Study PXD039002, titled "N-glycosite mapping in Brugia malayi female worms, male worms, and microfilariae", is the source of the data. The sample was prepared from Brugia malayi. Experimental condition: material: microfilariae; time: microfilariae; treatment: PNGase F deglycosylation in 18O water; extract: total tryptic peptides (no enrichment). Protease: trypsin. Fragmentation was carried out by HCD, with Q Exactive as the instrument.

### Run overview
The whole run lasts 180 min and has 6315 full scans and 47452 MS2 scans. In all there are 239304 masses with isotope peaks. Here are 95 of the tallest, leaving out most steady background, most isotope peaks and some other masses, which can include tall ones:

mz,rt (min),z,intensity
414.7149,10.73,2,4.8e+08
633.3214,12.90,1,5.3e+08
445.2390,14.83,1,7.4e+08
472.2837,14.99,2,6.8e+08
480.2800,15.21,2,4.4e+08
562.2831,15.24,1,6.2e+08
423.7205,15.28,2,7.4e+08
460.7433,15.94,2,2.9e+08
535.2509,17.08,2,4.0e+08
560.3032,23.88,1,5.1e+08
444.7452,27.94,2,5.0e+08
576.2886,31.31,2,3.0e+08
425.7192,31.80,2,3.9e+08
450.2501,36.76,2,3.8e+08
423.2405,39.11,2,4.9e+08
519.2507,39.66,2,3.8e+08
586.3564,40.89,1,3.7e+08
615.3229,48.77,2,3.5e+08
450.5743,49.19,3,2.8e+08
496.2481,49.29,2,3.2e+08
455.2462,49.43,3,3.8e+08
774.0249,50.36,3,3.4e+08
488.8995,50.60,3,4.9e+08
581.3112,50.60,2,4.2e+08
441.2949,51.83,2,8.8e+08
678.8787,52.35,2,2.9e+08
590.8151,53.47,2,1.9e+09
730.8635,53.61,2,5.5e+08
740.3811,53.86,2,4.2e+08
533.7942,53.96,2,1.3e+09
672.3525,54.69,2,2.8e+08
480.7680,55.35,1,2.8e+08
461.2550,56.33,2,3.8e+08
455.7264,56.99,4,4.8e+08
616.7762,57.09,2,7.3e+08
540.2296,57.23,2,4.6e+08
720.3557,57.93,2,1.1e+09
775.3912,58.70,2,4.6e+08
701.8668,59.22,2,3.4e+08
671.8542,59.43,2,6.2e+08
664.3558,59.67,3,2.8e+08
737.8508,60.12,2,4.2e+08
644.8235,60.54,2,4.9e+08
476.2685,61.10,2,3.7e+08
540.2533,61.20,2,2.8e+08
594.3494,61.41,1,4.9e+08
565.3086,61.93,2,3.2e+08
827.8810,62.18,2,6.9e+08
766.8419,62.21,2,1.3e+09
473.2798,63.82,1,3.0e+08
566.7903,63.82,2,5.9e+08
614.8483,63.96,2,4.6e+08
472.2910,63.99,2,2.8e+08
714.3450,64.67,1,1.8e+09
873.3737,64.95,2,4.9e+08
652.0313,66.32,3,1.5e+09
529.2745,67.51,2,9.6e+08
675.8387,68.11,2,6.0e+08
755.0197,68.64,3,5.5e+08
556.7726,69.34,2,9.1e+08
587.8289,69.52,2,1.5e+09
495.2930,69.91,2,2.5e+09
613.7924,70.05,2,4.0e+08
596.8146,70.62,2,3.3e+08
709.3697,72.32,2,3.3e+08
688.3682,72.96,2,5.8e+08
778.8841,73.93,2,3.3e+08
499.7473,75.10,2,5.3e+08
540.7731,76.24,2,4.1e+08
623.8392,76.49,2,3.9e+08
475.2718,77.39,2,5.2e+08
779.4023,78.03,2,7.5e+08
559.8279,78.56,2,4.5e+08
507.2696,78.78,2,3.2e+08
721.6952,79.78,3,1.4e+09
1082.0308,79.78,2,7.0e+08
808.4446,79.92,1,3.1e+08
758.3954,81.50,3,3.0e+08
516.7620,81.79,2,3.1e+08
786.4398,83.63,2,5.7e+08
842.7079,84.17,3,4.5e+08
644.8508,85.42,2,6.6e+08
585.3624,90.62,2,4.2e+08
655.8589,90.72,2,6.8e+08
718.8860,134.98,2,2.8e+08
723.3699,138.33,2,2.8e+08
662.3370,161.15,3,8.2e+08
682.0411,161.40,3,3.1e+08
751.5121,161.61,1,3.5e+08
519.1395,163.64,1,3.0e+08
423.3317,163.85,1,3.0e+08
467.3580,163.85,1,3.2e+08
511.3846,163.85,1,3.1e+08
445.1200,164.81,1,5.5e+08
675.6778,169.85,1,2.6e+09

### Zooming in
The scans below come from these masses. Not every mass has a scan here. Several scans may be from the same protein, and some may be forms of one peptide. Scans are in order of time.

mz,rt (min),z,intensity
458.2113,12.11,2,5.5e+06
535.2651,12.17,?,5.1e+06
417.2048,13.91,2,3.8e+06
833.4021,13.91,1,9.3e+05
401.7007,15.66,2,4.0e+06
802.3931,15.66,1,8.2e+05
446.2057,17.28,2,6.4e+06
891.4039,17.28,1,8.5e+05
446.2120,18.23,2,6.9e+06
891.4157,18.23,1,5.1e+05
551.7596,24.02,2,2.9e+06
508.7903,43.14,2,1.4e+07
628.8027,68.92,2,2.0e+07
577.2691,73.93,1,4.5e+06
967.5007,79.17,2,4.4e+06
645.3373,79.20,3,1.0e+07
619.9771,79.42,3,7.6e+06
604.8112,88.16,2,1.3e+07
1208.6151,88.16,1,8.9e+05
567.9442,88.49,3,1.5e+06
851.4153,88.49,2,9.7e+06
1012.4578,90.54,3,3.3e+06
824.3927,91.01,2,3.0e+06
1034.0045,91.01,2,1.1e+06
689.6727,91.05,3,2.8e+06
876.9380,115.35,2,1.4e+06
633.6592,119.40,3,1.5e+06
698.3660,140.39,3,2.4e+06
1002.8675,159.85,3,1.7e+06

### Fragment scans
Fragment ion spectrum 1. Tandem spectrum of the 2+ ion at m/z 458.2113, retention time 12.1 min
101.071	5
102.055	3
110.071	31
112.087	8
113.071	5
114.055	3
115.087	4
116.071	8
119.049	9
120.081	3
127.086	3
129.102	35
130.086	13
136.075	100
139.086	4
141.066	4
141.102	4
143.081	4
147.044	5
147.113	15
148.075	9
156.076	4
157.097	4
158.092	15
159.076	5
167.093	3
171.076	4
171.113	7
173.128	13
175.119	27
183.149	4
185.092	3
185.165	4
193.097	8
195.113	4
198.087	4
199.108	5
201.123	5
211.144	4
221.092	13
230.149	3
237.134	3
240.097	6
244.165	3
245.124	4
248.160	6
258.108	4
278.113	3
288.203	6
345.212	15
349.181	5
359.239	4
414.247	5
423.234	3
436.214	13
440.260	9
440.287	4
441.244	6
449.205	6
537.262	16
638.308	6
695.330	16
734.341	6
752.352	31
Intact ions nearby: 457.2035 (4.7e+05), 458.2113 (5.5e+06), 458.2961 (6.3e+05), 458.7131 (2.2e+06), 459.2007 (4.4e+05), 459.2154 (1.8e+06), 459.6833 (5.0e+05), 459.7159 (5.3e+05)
Leading candidate: YGGTTSSSR
Match probability: 0.99
Protein: Bm6307 (Bm1_14400, A0A0I9N3X1)
Peak assignments: y1 (175.119), y3 (349.181), y4 (436.214), y5 (537.262), y6 (638.308), y7 (695.330), y8 (752.352), b2 (221.092), b3 (278.113), y1-17 (158.092), y2-17 (245.124), y8-18 (734.341), a2 (193.097), p-18^2+ (449.205), int GT-18 (141.066), int GT (159.076), imm R-17 (112.087), imm Y (136.075)

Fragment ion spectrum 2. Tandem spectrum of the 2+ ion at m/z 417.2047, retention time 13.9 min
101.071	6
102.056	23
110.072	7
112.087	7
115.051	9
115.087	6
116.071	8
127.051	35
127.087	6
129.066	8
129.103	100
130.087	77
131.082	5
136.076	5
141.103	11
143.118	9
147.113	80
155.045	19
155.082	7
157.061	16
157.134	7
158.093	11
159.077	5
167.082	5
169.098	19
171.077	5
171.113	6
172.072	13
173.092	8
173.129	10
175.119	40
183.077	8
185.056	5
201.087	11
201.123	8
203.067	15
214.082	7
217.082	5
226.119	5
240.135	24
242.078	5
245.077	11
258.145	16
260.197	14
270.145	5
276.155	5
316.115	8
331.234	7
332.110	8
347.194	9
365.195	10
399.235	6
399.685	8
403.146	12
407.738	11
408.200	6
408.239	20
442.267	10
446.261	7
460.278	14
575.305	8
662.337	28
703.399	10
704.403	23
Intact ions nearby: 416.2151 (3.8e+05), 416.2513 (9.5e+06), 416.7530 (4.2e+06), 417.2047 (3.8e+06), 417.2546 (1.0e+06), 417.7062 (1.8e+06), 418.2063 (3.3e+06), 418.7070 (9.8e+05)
Leading candidate: GNSDEAIK
Match probability: 0.98
Protein: Bm3385 (Bm3385, A0A4E9FRZ2)
Peak assignments: y1 (147.113), y2 (260.197), y3 (331.234), y4 (460.278), y5 (575.305), y6 (662.337), b2 (172.072), y1-18 (129.103), y1-17 (130.087), y4-18 (442.267), b2-17 (155.045), b3-17 (242.078), p-18^2+ (408.200), int DEA (316.115), int SDE (332.110), int SDEA (403.146), imm E (102.056)

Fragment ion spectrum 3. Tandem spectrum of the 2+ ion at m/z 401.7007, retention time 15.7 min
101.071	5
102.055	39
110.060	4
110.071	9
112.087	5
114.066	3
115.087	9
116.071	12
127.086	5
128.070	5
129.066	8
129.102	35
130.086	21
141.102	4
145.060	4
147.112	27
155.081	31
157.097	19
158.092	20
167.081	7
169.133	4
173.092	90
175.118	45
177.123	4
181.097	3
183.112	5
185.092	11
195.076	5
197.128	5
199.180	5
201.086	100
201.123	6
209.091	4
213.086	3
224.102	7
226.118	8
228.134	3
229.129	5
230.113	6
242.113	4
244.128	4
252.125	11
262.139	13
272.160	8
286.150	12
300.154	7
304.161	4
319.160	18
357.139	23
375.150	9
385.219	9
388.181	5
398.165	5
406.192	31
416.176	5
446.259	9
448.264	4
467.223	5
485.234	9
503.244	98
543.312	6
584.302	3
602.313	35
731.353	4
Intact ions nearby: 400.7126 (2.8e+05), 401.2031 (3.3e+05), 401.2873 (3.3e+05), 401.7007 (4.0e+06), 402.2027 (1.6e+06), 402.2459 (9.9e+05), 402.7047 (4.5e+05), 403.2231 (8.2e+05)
Leading candidate: AEVPSGDK
Match probability: 0.99
Protein: Bm3385 (Bm3385, A0A4E9FRZ2)
Peak assignments: y1 (147.112), y2 (262.139), y3 (319.160), y4 (406.192), y5 (503.244), y5^2+ (252.125), y6 (602.313), y7 (731.353), b2 (201.086), b3 (300.154), y1-18 (129.102), y1-17 (130.086), y2-18 (244.128), y4-18 (388.181), y5-18 (485.234), y6-18 (584.302), a2 (173.092), a3 (272.160), int SG (145.060), int PS-28 (157.097), int PS-18 (167.081), int VP-28 (169.133), int PS (185.092), int VP (197.128), int PSG-18 (224.102), int PSG (242.113), int PSGD (357.139), imm E (102.055)

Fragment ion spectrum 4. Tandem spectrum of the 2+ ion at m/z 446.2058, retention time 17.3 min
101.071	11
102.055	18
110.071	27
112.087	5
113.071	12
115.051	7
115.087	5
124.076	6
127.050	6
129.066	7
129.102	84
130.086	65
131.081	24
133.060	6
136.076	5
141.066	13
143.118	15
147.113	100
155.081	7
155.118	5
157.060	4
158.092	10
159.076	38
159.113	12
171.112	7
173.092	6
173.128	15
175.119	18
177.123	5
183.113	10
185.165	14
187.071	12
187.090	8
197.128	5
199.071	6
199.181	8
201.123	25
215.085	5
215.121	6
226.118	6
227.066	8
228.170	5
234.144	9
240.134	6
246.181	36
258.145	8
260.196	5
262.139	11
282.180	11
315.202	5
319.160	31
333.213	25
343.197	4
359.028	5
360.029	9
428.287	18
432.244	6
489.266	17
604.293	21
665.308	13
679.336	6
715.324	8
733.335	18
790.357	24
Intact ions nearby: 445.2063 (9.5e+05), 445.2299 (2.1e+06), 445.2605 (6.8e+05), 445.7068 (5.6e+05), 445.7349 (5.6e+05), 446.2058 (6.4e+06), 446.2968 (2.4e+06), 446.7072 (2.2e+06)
Leading candidate: TGEDGIGDK
Match probability: 0.99
Protein: Bm6307 (Bm1_14400, A0A0I9N3X1)
Peak assignments: y1 (147.113), y2 (262.139), y3 (319.160), y4 (432.244), y5 (489.266), y6 (604.293), y7 (733.335), y8 (790.357), b2 (159.076), y1-18 (129.102), y1-17 (130.086), y7-18 (715.324), b2-18 (141.066), a2 (131.081), imm E (102.055)

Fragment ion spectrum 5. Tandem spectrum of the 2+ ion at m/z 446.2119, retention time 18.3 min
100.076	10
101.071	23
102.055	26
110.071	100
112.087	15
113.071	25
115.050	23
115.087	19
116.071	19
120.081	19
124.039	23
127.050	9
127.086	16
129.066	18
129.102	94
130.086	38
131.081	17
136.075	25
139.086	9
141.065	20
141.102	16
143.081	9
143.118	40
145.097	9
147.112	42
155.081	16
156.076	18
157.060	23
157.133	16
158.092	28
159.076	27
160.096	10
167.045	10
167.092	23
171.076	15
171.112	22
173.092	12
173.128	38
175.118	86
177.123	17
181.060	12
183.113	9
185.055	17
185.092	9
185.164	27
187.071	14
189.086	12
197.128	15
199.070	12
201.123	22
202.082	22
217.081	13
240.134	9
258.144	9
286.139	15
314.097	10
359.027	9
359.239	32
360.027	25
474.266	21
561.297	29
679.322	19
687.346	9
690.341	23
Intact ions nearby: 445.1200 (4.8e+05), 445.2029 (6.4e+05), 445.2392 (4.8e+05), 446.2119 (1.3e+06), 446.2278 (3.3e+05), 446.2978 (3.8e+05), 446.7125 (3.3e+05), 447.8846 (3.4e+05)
Leading candidate: SNESDAIR
Match probability: 0.98
Protein: BMA-UBC-13 (bma-ubc-13.2, A0A0K0JYC0)
Peak assignments: y1 (175.118), y3 (359.239), y4 (474.266), y5 (561.297), y6 (690.341), b2 (202.082), y1-17 (158.092), b2-17 (185.055), b3-17 (314.097), imm E (102.055), imm R-17 (112.087)

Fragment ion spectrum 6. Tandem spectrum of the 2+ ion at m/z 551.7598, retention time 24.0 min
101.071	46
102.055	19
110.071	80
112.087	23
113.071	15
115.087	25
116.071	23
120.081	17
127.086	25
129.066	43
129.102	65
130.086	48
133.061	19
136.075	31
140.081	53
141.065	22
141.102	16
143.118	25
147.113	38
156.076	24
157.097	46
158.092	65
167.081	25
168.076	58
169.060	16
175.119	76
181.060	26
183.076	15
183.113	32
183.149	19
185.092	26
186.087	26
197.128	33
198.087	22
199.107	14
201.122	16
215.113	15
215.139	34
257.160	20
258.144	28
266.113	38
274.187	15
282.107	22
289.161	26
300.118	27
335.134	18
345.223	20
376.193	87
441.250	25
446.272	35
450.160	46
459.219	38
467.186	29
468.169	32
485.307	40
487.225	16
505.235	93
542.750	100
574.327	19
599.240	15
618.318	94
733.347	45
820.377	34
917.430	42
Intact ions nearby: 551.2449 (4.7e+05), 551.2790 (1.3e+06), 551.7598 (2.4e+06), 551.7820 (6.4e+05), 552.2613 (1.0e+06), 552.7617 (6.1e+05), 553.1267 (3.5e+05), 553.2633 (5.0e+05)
Leading candidate: QGPSDIESGGR
Match probability: 0.99
Protein: Bm3385 (Bm3385, A0A4E9FRZ2)
Peak assignments: y1 (175.119), y3 (289.161), y4 (376.193), y5 (505.235), y6 (618.318), y7 (733.347), y8 (820.377), y9 (917.430), y9^2+ (459.219), b2 (186.087), y2-17 (215.113), y5-18 (487.225), b2-18 (168.076), b2-17 (169.060), b3-17 (266.113), b5-18 (467.186), b5-17 (468.169), a1 (101.071), a2 (158.092), p-18^2+ (542.750), int PS-28 (157.097), int PS-18 (167.081), int PS (185.092), int PSD-18 (282.107), int PSD (300.118), imm E (102.055), imm R-17 (112.087)

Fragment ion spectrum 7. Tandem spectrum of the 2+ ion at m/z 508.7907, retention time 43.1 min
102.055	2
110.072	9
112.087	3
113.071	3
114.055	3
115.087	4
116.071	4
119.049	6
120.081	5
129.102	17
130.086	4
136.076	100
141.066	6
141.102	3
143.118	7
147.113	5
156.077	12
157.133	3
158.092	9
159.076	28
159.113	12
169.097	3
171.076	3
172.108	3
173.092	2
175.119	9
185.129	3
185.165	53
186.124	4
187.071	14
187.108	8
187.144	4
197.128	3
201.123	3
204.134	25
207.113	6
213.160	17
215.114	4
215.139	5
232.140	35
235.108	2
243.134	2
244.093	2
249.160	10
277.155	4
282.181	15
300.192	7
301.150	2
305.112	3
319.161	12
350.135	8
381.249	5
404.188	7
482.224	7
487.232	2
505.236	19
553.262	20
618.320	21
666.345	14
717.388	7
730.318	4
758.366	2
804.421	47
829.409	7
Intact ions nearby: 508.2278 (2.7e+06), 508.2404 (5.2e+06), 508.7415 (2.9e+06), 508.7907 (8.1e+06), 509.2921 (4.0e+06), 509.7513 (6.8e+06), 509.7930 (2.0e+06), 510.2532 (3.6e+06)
Leading candidate: VISVITGDGR
Match probability: 0.99
Protein: U6 snRNA-associated Sm-like protein LSm8 (bma-lsm-8, A0A0H5S1I3)
Peak assignments: y1 (175.119), y2 (232.140), y4 (404.188), y5 (505.236), y6 (618.320), y7 (717.388), y8 (804.421), b2 (213.160), b3 (300.192), y1-17 (158.092), y2-17 (215.114), y6-17^2+ (301.150), b3-18 (282.181), b4-18 (381.249), a2 (185.165), imm R-17 (112.087)

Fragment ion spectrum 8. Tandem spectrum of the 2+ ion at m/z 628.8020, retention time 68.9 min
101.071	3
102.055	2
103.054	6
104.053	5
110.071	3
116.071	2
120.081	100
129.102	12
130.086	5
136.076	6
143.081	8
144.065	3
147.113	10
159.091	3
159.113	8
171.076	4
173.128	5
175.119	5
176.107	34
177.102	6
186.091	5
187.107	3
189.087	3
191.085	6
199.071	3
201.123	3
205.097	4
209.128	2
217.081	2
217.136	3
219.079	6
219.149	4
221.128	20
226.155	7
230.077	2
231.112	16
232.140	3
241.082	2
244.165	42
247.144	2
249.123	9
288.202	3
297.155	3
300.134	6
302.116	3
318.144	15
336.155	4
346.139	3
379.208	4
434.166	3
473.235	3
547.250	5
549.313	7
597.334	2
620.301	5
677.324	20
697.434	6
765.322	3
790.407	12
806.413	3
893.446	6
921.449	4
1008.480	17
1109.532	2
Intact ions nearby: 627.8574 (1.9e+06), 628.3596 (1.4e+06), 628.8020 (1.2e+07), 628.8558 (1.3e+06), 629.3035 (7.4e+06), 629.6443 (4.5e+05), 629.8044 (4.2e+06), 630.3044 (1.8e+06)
Leading candidate: DTFSQEGIFGR
Match probability: 0.80
Protein: Bm2024, isoform a (Bm2024, A0A0K0J459), if the peptide is right
Peak assignments: y1 (175.119), y2 (232.140), y3 (379.208), y5 (549.313), y7 (806.413), y8 (893.446), b2 (217.081), b2-18 (199.071), b3-18 (346.139), a2 (189.087), a3 (336.155), imm Q (101.071), imm E (102.055), imm F (120.081)

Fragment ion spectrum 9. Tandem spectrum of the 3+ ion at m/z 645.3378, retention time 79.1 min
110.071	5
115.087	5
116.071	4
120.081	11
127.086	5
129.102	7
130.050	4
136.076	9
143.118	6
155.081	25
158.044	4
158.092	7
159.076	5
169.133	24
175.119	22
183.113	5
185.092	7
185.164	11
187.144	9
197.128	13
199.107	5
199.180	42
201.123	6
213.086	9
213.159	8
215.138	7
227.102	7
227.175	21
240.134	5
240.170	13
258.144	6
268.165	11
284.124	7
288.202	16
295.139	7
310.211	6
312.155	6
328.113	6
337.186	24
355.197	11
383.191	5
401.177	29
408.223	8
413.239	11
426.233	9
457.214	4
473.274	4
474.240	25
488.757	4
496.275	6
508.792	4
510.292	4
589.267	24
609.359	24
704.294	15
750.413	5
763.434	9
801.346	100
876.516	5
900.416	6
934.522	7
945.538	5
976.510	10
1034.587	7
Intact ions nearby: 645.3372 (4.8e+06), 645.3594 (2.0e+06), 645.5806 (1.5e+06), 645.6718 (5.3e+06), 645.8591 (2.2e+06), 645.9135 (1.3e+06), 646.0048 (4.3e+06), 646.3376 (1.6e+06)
Leading candidate: LIADPVPGISAVPDDNNAR
Match probability: 0.99
Protein: BMA-UBC-13 (bma-ubc-13.2, A0A0K0JYC0)
Peak assignments: y1 (175.119), y4 (474.240), y5 (589.267), y5^2+ (295.139), y6 (704.294), y7 (801.346), y7^2+ (401.177), y8 (900.416), b2 (227.175), b4 (413.239), b5 (510.292), b6 (609.359), b8 (763.434), b9 (876.516), b11 (1034.587), y1-17 (158.092), y4-17 (457.214), b10-18 (945.538), a2 (199.180), int PG-28 (127.086), int PG (155.081), int SA (159.076), int PV-28 (169.133), int IS-18 (183.113), int DP-28 (185.092), int PV (197.128), int IS (201.123), int DP (213.086), int GIS-18 (240.134), int GIS (258.144), int PGI (268.165), int ADP (284.124), int DPV (312.155), int PDD (328.113), int PGIS (355.197), int ADPV (383.191), int PGISA (426.233)

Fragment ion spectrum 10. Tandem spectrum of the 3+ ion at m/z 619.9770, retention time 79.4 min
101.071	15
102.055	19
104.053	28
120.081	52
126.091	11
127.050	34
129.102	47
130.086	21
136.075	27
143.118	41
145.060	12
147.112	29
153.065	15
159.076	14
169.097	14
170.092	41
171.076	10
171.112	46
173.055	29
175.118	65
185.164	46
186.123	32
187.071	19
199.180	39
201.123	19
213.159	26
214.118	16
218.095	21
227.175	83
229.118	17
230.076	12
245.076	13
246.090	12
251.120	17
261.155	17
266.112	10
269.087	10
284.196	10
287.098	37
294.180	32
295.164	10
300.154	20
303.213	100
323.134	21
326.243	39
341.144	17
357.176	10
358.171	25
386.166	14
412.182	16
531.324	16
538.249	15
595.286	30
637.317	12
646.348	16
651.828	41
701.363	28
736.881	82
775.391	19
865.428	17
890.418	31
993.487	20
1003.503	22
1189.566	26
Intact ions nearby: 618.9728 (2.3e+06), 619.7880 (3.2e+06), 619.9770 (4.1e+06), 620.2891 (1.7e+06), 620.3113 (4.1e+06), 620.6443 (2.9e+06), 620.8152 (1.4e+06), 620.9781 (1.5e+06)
Leading candidate: GDNVAVIGELDEDLDKR
Match probability: 0.99
Protein: U6 snRNA-associated Sm-like protein LSm8 (bma-lsm-8, A0A0H5S1I3)
Peak assignments: y1 (175.118), y2 (303.213), y4 (531.324), y5 (646.348), y6 (775.391), y7 (890.418), y8 (1003.503), y10 (1189.566), y10^2+ (595.286), y11^2+ (651.828), y12^2+ (701.363), y13^2+ (736.881), b2 (173.055), b3 (287.098), b4 (386.166), b3-18 (269.087), a2 (145.060), a4 (358.171), int AVI (284.196), int IGE (300.154), imm E (102.055)

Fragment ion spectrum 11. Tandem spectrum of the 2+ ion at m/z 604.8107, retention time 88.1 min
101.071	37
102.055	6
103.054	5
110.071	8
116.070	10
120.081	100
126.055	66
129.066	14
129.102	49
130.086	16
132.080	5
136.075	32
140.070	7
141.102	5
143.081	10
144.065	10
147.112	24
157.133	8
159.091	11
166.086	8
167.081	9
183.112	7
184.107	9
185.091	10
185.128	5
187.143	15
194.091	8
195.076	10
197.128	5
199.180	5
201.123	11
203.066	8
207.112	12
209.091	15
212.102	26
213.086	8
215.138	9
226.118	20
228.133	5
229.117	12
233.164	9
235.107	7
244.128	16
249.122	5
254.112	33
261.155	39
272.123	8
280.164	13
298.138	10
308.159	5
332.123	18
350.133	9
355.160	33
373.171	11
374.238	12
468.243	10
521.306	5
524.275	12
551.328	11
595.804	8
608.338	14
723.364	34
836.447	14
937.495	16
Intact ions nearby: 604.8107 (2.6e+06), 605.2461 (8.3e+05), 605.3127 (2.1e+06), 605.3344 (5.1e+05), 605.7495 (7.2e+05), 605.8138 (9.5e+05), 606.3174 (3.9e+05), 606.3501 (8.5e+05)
Leading candidate: [Acetyl]-TQTLDSFINK
Match probability: 0.99
Protein: U6 snRNA-associated Sm-like protein LSm8 (bma-lsm-8, A0A0H5S1I3)
Peak assignments: y1 (147.112), y2 (261.155), y3 (374.238), y4 (521.306), y5 (608.338), y6 (723.364), y7 (836.447), y8 (937.495), b1 (144.065), b2 (272.123), b3 (373.171), y1-18 (129.102), y1-17 (130.086), y9-18^2+ (524.275), b2-18 (254.112), b3-18 (355.160), b4-18 (468.243), a1 (116.070), a2 (244.128), p-18^2+ (595.804), int TL-28 (187.143), int TL-18 (197.128), int LD-28 (201.123), int DS (203.066), int SF-28 (207.112), int TL (215.138), int IN (228.133), int LD (229.117), int SF (235.107), int DSF-18 (332.123), int DSF (350.133), imm Q (101.071), imm F (120.081)

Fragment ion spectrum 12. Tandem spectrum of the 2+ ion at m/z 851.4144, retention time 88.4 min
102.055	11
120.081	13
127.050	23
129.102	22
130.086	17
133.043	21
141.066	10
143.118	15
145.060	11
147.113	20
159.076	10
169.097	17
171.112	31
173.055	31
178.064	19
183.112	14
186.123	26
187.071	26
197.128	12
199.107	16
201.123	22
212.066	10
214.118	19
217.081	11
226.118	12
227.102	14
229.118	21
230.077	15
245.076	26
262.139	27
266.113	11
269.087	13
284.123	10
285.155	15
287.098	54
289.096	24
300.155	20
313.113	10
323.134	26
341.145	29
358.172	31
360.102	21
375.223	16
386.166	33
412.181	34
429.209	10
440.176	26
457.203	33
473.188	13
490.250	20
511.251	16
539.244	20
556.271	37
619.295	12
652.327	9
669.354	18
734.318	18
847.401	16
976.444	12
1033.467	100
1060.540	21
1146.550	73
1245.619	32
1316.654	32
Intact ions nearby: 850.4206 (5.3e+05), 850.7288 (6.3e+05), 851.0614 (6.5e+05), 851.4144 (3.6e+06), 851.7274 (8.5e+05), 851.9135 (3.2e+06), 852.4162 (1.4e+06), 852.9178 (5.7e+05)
Compared with scan 10, this peptide measures about 156.09 Da lighter. The peaks in common include that scan's b2, b3 and b4. Shifted by that mass: scan 10's y2 to 147.113 (y1 here), y4 to 375.223 (y3 here), y5 to 490.250 (y4 here), y6 to 619.295 (y5 here), y7 to 734.318 (y6 here).
Leading candidate: GDNVAVIGELDEDLDK
Match probability: 0.99
Protein: U6 snRNA-associated Sm-like protein LSm8 (bma-lsm-8, A0A0H5S1I3)
Peak assignments: y1 (147.113), y2 (262.139), y3 (375.223), y4 (490.250), y5 (619.295), y6 (734.318), y7 (847.401), y8 (976.444), y9 (1033.467), y10 (1146.550), y11 (1245.619), y12 (1316.654), b2 (173.055), b3 (287.098), b4 (386.166), b5 (457.203), b6 (556.271), b7 (669.354), y1-18 (129.102), y1-17 (130.086), b3-18 (269.087), b5-17 (440.176), b6-17 (539.244), b7-17 (652.327), a2 (145.060), a4 (358.172), a5 (429.209), int VA-28 (143.118), int GE-28 (159.076), int VA (171.112), int NV-28 (186.123), int GE (187.071), int LD-28 (201.123), int NV (214.118), int DE-28 (217.081), int LD (229.118), int DN (230.077), int DE (245.076), int NVA (285.155), int IGE (300.155), int DED (360.102), int LDED (473.188), imm E (102.055)

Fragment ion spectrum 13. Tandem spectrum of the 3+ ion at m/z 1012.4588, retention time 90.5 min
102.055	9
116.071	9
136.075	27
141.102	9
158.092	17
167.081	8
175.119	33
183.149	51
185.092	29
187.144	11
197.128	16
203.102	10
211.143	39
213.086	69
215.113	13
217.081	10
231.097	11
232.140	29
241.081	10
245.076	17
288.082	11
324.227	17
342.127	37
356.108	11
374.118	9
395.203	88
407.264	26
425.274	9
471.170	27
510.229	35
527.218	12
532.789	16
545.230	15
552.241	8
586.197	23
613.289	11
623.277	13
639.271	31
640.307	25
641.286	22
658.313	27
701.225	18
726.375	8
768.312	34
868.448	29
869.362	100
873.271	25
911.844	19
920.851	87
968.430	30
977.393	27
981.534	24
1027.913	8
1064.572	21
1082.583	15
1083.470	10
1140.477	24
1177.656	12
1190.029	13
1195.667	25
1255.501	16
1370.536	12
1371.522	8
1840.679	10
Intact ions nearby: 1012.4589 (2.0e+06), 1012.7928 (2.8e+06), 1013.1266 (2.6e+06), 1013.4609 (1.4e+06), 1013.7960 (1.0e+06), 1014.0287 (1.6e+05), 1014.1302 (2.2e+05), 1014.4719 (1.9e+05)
Leading candidate: IGGSGTNAPIITLPDEEDDGDVTEEDYGR
Match probability: 0.99
Protein: Bm6307 (Bm1_14400, A0A0I9N3X1)
Peak assignments: y1 (175.119), y2 (232.140), y3 (395.203), y4 (510.229), y5 (639.271), y6 (768.312), y7 (869.362), y8 (968.430), y10 (1140.477), y11 (1255.501), y12 (1370.536), y16 (1840.679), y16^2+ (920.851), y17^2+ (977.393), y18^2+ (1027.913), b8 (658.313), b10 (868.448), b11 (981.534), b12 (1082.583), b13 (1195.667), y1-17 (158.092), y2-17 (215.113), y16-18^2+ (911.844), b8-18 (640.307), b8-17 (641.286), b12-18 (1064.572), b13-18 (1177.656), int PI-28 (183.149), int PD-28 (185.092), int TE-28 (203.102), int PI (211.143), int PD (213.086), int DE-28 (217.081), int TE (231.097), int DE (245.076), int DDG (288.082), int PII (324.227), int PDE (342.127), int DEE-18 (356.108), int DEE (374.118), int PIIT (425.274), int PDEE (471.170), int PDEED (586.197), int PDEEDD (701.225), imm E (102.055), imm Y (136.075)

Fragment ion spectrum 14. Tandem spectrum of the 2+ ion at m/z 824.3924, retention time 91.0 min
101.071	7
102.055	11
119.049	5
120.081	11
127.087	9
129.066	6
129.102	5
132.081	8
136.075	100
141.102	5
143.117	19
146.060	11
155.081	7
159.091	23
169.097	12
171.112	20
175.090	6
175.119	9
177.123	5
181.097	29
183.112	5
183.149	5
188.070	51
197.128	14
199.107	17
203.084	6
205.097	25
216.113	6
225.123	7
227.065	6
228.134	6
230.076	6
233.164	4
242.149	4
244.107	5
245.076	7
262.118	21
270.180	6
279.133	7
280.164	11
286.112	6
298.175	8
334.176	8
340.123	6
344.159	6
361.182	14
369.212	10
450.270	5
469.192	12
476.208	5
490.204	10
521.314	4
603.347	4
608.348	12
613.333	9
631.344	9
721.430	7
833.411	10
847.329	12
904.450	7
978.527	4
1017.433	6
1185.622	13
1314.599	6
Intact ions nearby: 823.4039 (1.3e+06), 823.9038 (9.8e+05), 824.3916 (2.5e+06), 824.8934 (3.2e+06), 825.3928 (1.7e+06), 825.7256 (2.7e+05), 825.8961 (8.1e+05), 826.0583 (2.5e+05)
Leading candidate: GLYPTVAVNDQGGGGGW
Match probability: 0.90
Protein: Bm3385 (Bm3385, A0A4E9FRZ2)
Peak assignments: y1 (205.097), y2 (262.118), y6 (490.204), y9 (847.329), y11 (1017.433), y14 (1314.599), b2 (171.112), b3 (334.176), b6 (631.344), y2-18 (244.107), b6-18 (613.333), a2 (143.117), a6 (603.347), int VAV (270.180), int PTV-18 (280.164), int PTV (298.175), int PTVA (369.212), imm Q (101.071), imm Y (136.075), imm W (159.091)

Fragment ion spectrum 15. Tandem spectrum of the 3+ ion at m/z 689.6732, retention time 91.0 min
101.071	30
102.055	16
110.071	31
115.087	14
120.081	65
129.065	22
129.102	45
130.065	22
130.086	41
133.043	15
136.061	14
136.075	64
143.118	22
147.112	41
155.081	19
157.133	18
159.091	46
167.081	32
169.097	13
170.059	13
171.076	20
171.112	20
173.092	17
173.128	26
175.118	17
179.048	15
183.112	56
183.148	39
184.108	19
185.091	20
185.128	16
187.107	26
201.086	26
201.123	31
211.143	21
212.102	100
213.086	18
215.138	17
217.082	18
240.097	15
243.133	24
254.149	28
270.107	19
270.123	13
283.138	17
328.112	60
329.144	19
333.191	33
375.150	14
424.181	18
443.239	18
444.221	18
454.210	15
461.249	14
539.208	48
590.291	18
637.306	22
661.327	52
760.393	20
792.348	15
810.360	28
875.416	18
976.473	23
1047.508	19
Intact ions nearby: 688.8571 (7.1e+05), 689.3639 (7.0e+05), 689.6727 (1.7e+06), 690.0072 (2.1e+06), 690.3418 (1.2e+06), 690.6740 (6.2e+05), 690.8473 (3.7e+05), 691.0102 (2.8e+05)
Leading candidate: LSAPNPDDPLATDVAEQWK
Match probability: 0.99
Protein: BMA-UBC-13 (bma-ubc-13.2, A0A0K0JYC0)
Peak assignments: y1 (147.112), y2 (333.191), y3 (461.249), y4 (590.291), y5 (661.327), y6 (760.393), y7 (875.416), y8 (976.473), y9 (1047.508), b2 (201.123), b8 (810.360), y1-18 (129.102), y1-17 (130.086), y3-18 (443.239), y3-17 (444.221), b2-18 (183.112), b3-18 (254.149), b8-18 (792.348), a2 (173.128), int APN (283.138), int PDD (328.112), int AEQ (329.144), int PNPD (424.181), int PNPDD (539.208), imm Q (101.071), imm E (102.055), imm W (159.091)

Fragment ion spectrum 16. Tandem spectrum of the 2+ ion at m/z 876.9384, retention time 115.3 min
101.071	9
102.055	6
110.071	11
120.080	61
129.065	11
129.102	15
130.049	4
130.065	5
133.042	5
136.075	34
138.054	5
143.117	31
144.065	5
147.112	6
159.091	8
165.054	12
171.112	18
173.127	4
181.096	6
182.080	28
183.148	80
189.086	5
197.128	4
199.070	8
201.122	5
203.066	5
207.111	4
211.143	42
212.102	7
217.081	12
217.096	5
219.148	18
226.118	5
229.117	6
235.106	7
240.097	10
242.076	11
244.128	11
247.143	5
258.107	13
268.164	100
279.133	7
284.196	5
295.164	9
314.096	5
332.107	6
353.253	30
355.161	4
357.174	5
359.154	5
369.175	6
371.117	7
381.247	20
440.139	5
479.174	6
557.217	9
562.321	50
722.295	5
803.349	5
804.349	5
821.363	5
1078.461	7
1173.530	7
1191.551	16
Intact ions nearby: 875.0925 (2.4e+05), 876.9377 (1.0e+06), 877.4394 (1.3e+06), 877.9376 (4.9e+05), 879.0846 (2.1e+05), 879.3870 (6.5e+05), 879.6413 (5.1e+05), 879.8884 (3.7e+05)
Leading candidate: VFSEDSGVEQIPLGLY
Match probability: 0.90
Protein: U6 snRNA-associated Sm-like protein LSm8 (bma-lsm-8, A0A0H5S1I3)
Peak assignments: y1 (182.080), y2 (295.164), y5 (562.321), b2 (247.143), b7 (722.295), b8 (821.363), b10 (1078.461), b11 (1191.551), b8-18 (803.349), b11-18 (1173.530), a2 (219.148), int SGV-18 (226.118), int SGV (244.128), int PLG (268.164), int LGL (284.196), int SED-18 (314.096), int SED (332.107), int VEQ (357.174), int DSGV (359.154), int IPLG (381.247), int FSED (479.174), imm Q (101.071), imm E (102.055), imm F (120.080), imm Y (136.075)

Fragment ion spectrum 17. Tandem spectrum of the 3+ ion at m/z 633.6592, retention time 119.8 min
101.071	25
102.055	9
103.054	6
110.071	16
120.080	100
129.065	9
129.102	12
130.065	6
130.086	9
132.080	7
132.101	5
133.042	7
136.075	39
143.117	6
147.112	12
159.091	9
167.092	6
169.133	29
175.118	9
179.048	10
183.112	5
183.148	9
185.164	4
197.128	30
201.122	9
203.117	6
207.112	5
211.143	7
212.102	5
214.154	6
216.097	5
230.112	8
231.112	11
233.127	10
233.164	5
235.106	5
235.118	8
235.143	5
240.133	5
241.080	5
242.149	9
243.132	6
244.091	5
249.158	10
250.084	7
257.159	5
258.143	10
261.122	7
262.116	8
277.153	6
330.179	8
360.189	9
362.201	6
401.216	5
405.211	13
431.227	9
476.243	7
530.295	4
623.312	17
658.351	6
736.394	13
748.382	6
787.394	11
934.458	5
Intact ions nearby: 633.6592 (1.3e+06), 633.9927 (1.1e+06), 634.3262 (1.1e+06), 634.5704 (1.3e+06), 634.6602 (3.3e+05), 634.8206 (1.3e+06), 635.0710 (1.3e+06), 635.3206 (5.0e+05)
Leading candidate: VPVYAQEFTQIFNSQK
Match probability: 0.99
Protein: Bm3385 (Bm3385, A0A4E9FRZ2)
Peak assignments: y1 (147.112), y3 (362.201), y4 (476.243), y5 (623.312), y6 (736.394), b2 (197.128), b5 (530.295), b6 (658.351), b7 (787.394), b8 (934.458), y1-18 (129.102), y1-17 (130.086), y2-18 (257.159), y2-17 (258.143), y4-17^2+ (230.112), y6-17^2+ (360.189), a2 (169.133), int YA-28 (207.112), int QI-28 (214.154), int SQ (216.097), int YA (235.106), int QI (242.149), int FN (262.116), int PVYA (431.227), imm Q (101.071), imm E (102.055), imm F (120.080), imm Y (136.075)

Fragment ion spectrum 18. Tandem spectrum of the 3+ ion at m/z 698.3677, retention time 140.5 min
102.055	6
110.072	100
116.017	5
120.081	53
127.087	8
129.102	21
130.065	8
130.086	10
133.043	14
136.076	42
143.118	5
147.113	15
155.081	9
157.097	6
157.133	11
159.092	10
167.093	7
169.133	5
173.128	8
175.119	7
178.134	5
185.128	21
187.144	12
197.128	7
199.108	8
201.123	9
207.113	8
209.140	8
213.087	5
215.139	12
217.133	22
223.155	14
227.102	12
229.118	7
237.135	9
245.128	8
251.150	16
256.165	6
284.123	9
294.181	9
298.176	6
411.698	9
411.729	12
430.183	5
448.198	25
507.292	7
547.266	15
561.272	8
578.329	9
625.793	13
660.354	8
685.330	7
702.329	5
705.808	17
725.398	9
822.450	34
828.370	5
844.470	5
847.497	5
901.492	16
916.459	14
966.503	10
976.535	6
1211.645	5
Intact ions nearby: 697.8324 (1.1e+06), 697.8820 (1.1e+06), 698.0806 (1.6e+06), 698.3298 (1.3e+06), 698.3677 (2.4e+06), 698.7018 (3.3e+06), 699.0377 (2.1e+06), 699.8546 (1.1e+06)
Leading candidate: YFHVIIAGPEGSPFAGGVFK
Match probability: 0.99
Protein: BMA-UBC-13 (bma-ubc-13.2, A0A0K0JYC0)
Peak assignments: y1 (147.113), y2 (294.181), y3^2+ (197.128), y5 (507.292), y6 (578.329), y7 (725.398), y8 (822.450), y8^2+ (411.729), y10 (966.503), b3 (448.198), b4 (547.266), b5 (660.354), b7 (844.470), b8 (901.492), y1-18 (129.102), y1-17 (130.086), b3-18 (430.183), int GP-28 (127.087), int GP (155.081), int GV (157.097), int IA-28 (157.133), int IA (185.128), int PE-28 (199.108), int HV-28 (209.140), int PF-28 (217.133), int PE (227.102), int HV (237.135), int PF (245.128), int GPE (284.123), imm E (102.055), imm H (110.072), imm F (120.081), imm Y (136.076)

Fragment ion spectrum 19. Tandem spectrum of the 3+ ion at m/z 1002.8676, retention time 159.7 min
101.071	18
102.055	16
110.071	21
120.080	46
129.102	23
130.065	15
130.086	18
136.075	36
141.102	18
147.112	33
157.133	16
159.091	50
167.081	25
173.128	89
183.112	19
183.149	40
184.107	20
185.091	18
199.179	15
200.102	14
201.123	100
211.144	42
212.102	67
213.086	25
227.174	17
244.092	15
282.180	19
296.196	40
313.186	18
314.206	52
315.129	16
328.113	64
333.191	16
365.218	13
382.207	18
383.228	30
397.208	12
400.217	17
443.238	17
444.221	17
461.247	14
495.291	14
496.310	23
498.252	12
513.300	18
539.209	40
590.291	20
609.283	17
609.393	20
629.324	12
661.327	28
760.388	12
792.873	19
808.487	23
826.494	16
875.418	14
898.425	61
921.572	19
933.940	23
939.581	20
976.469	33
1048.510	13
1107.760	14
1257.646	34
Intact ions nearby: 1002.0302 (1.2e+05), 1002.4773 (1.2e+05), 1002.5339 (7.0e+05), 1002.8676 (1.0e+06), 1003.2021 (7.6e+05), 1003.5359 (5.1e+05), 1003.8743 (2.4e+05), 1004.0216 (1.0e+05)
Leading candidate: TVLLSIQALLSAPNPDDPLATDVAEQWK at M+1
Match probability: 0.99
Protein: BMA-UBC-13 (bma-ubc-13.2, A0A0K0JYC0)
Peak assignments: y1 (147.112), y2 (333.191), y3 (461.247), y4 (590.291), y5 (661.327), y6 (760.388), y7 (875.418), y8 (976.469), y11 (1257.646), y11^2+ (629.324), y14^2+ (792.873), y16^2+ (898.425), y17^2+ (933.940), b2 (201.123), b3 (314.206), b8 (826.494), b9 (939.581), y1-18 (129.102), y1-17 (130.086), y3-18 (443.238), y3-17 (444.221), b2-18 (183.112), b3-18 (296.196), b5-18 (496.310), b6-18 (609.393), b8-18 (808.487), b9-18 (921.572), a2 (173.128), int PL-28 (183.149), int PN-28 (184.107), int PD-28 (185.091), int LL-28 (199.179), int QA (200.102), int PL (211.144), int PN (212.102), int PD (213.086), int LL (227.174), int PLA (282.180), int IQA (313.186), int PDD (328.113), int PLAT (383.228), int DPLA (397.208), int SIQA (400.217), int PLATD (498.252), int PNPDD (539.209), int PDDPLA (609.283), imm Q (101.071), imm E (102.055), imm W (159.091)

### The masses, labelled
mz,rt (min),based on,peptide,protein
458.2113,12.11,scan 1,YGGTTSSSR,Bm6307 (A0A0I9N3X1)
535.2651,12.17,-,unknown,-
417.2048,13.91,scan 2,GNSDEAIK,Bm3385 (A0A4E9FRZ2)
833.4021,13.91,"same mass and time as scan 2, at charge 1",GNSDEAIK,Bm3385 (A0A4E9FRZ2)
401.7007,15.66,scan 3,AEVPSGDK,Bm3385 (A0A4E9FRZ2)
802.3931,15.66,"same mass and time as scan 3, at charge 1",AEVPSGDK,Bm3385 (A0A4E9FRZ2)
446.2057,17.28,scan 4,TGEDGIGDK,Bm6307 (A0A0I9N3X1)
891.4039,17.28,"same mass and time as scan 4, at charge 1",TGEDGIGDK,Bm6307 (A0A0I9N3X1)
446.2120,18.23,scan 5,SNESDAIR,bma-ubc-13.2
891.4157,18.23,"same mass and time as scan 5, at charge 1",SNESDAIR,bma-ubc-13.2
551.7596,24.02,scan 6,QGPSDIESGGR,Bm3385 (A0A4E9FRZ2)
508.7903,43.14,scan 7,VISVITGDGR,bma-lsm-8
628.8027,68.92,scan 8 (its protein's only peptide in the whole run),DTFSQEGIFGR (uncertain),"Bm2024, isoform a (A0A0K0J459), if the peptide is right (rests on one peptide)"
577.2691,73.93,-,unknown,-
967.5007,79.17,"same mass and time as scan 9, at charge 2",LIADPVPGISAVPDDNNAR,bma-ubc-13.2
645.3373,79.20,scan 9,LIADPVPGISAVPDDNNAR,bma-ubc-13.2
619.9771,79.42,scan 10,GDNVAVIGELDEDLDKR,bma-lsm-8
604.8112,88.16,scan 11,[Acetyl]-TQTLDSFINK,bma-lsm-8
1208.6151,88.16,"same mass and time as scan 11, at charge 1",[Acetyl]-TQTLDSFINK,bma-lsm-8
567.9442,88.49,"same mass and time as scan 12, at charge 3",GDNVAVIGELDEDLDK,bma-lsm-8
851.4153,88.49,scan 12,GDNVAVIGELDEDLDK,bma-lsm-8
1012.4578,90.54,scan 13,IGGSGTNAPIITLPDEEDDGDVTEEDYGR,Bm6307 (A0A0I9N3X1)
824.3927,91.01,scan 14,GLYPTVAVNDQGGGGGW,Bm3385 (A0A4E9FRZ2)
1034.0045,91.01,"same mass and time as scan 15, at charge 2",LSAPNPDDPLATDVAEQWK,bma-ubc-13.2
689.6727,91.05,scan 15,LSAPNPDDPLATDVAEQWK,bma-ubc-13.2
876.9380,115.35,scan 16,VFSEDSGVEQIPLGLY,bma-lsm-8
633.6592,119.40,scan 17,VPVYAQEFTQIFNSQK,Bm3385 (A0A4E9FRZ2)
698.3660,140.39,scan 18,YFHVIIAGPEGSPFAGGVFK,bma-ubc-13.2
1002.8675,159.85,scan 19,TVLLSIQALLSAPNPDDPLATDVAEQWK at M+1,bma-ubc-13.2

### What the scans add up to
- Scans 1, 4 and 13: 3 peptides of Bm6307 (Bm1_14400, A0A0I9N3X1). These scans cover residues 139-147, 219-227 and 233-261 of its 308 residues.
- Scans 2, 3, 6, 14 and 17: 5 peptides of Bm3385 (Bm3385, A0A4E9FRZ2). These scans cover residues 102-109, 148-163, 193-200, 278-288 and 371-387 of its 387 residues.
- Scans 5, 9, 15, 18 and 19: 5 peptides of BMA-UBC-13 (bma-ubc-13.2, A0A0K0JYC0). These scans cover residues 16-54 and 104-139 of its 152 residues.
- Scans 7, 10, 11, 12 and 16: 5 peptides of U6 snRNA-associated Sm-like protein LSm8 (bma-lsm-8, A0A0H5S1I3). These scans cover residues 35-54, 78-93 and 97-113 of its 131 residues.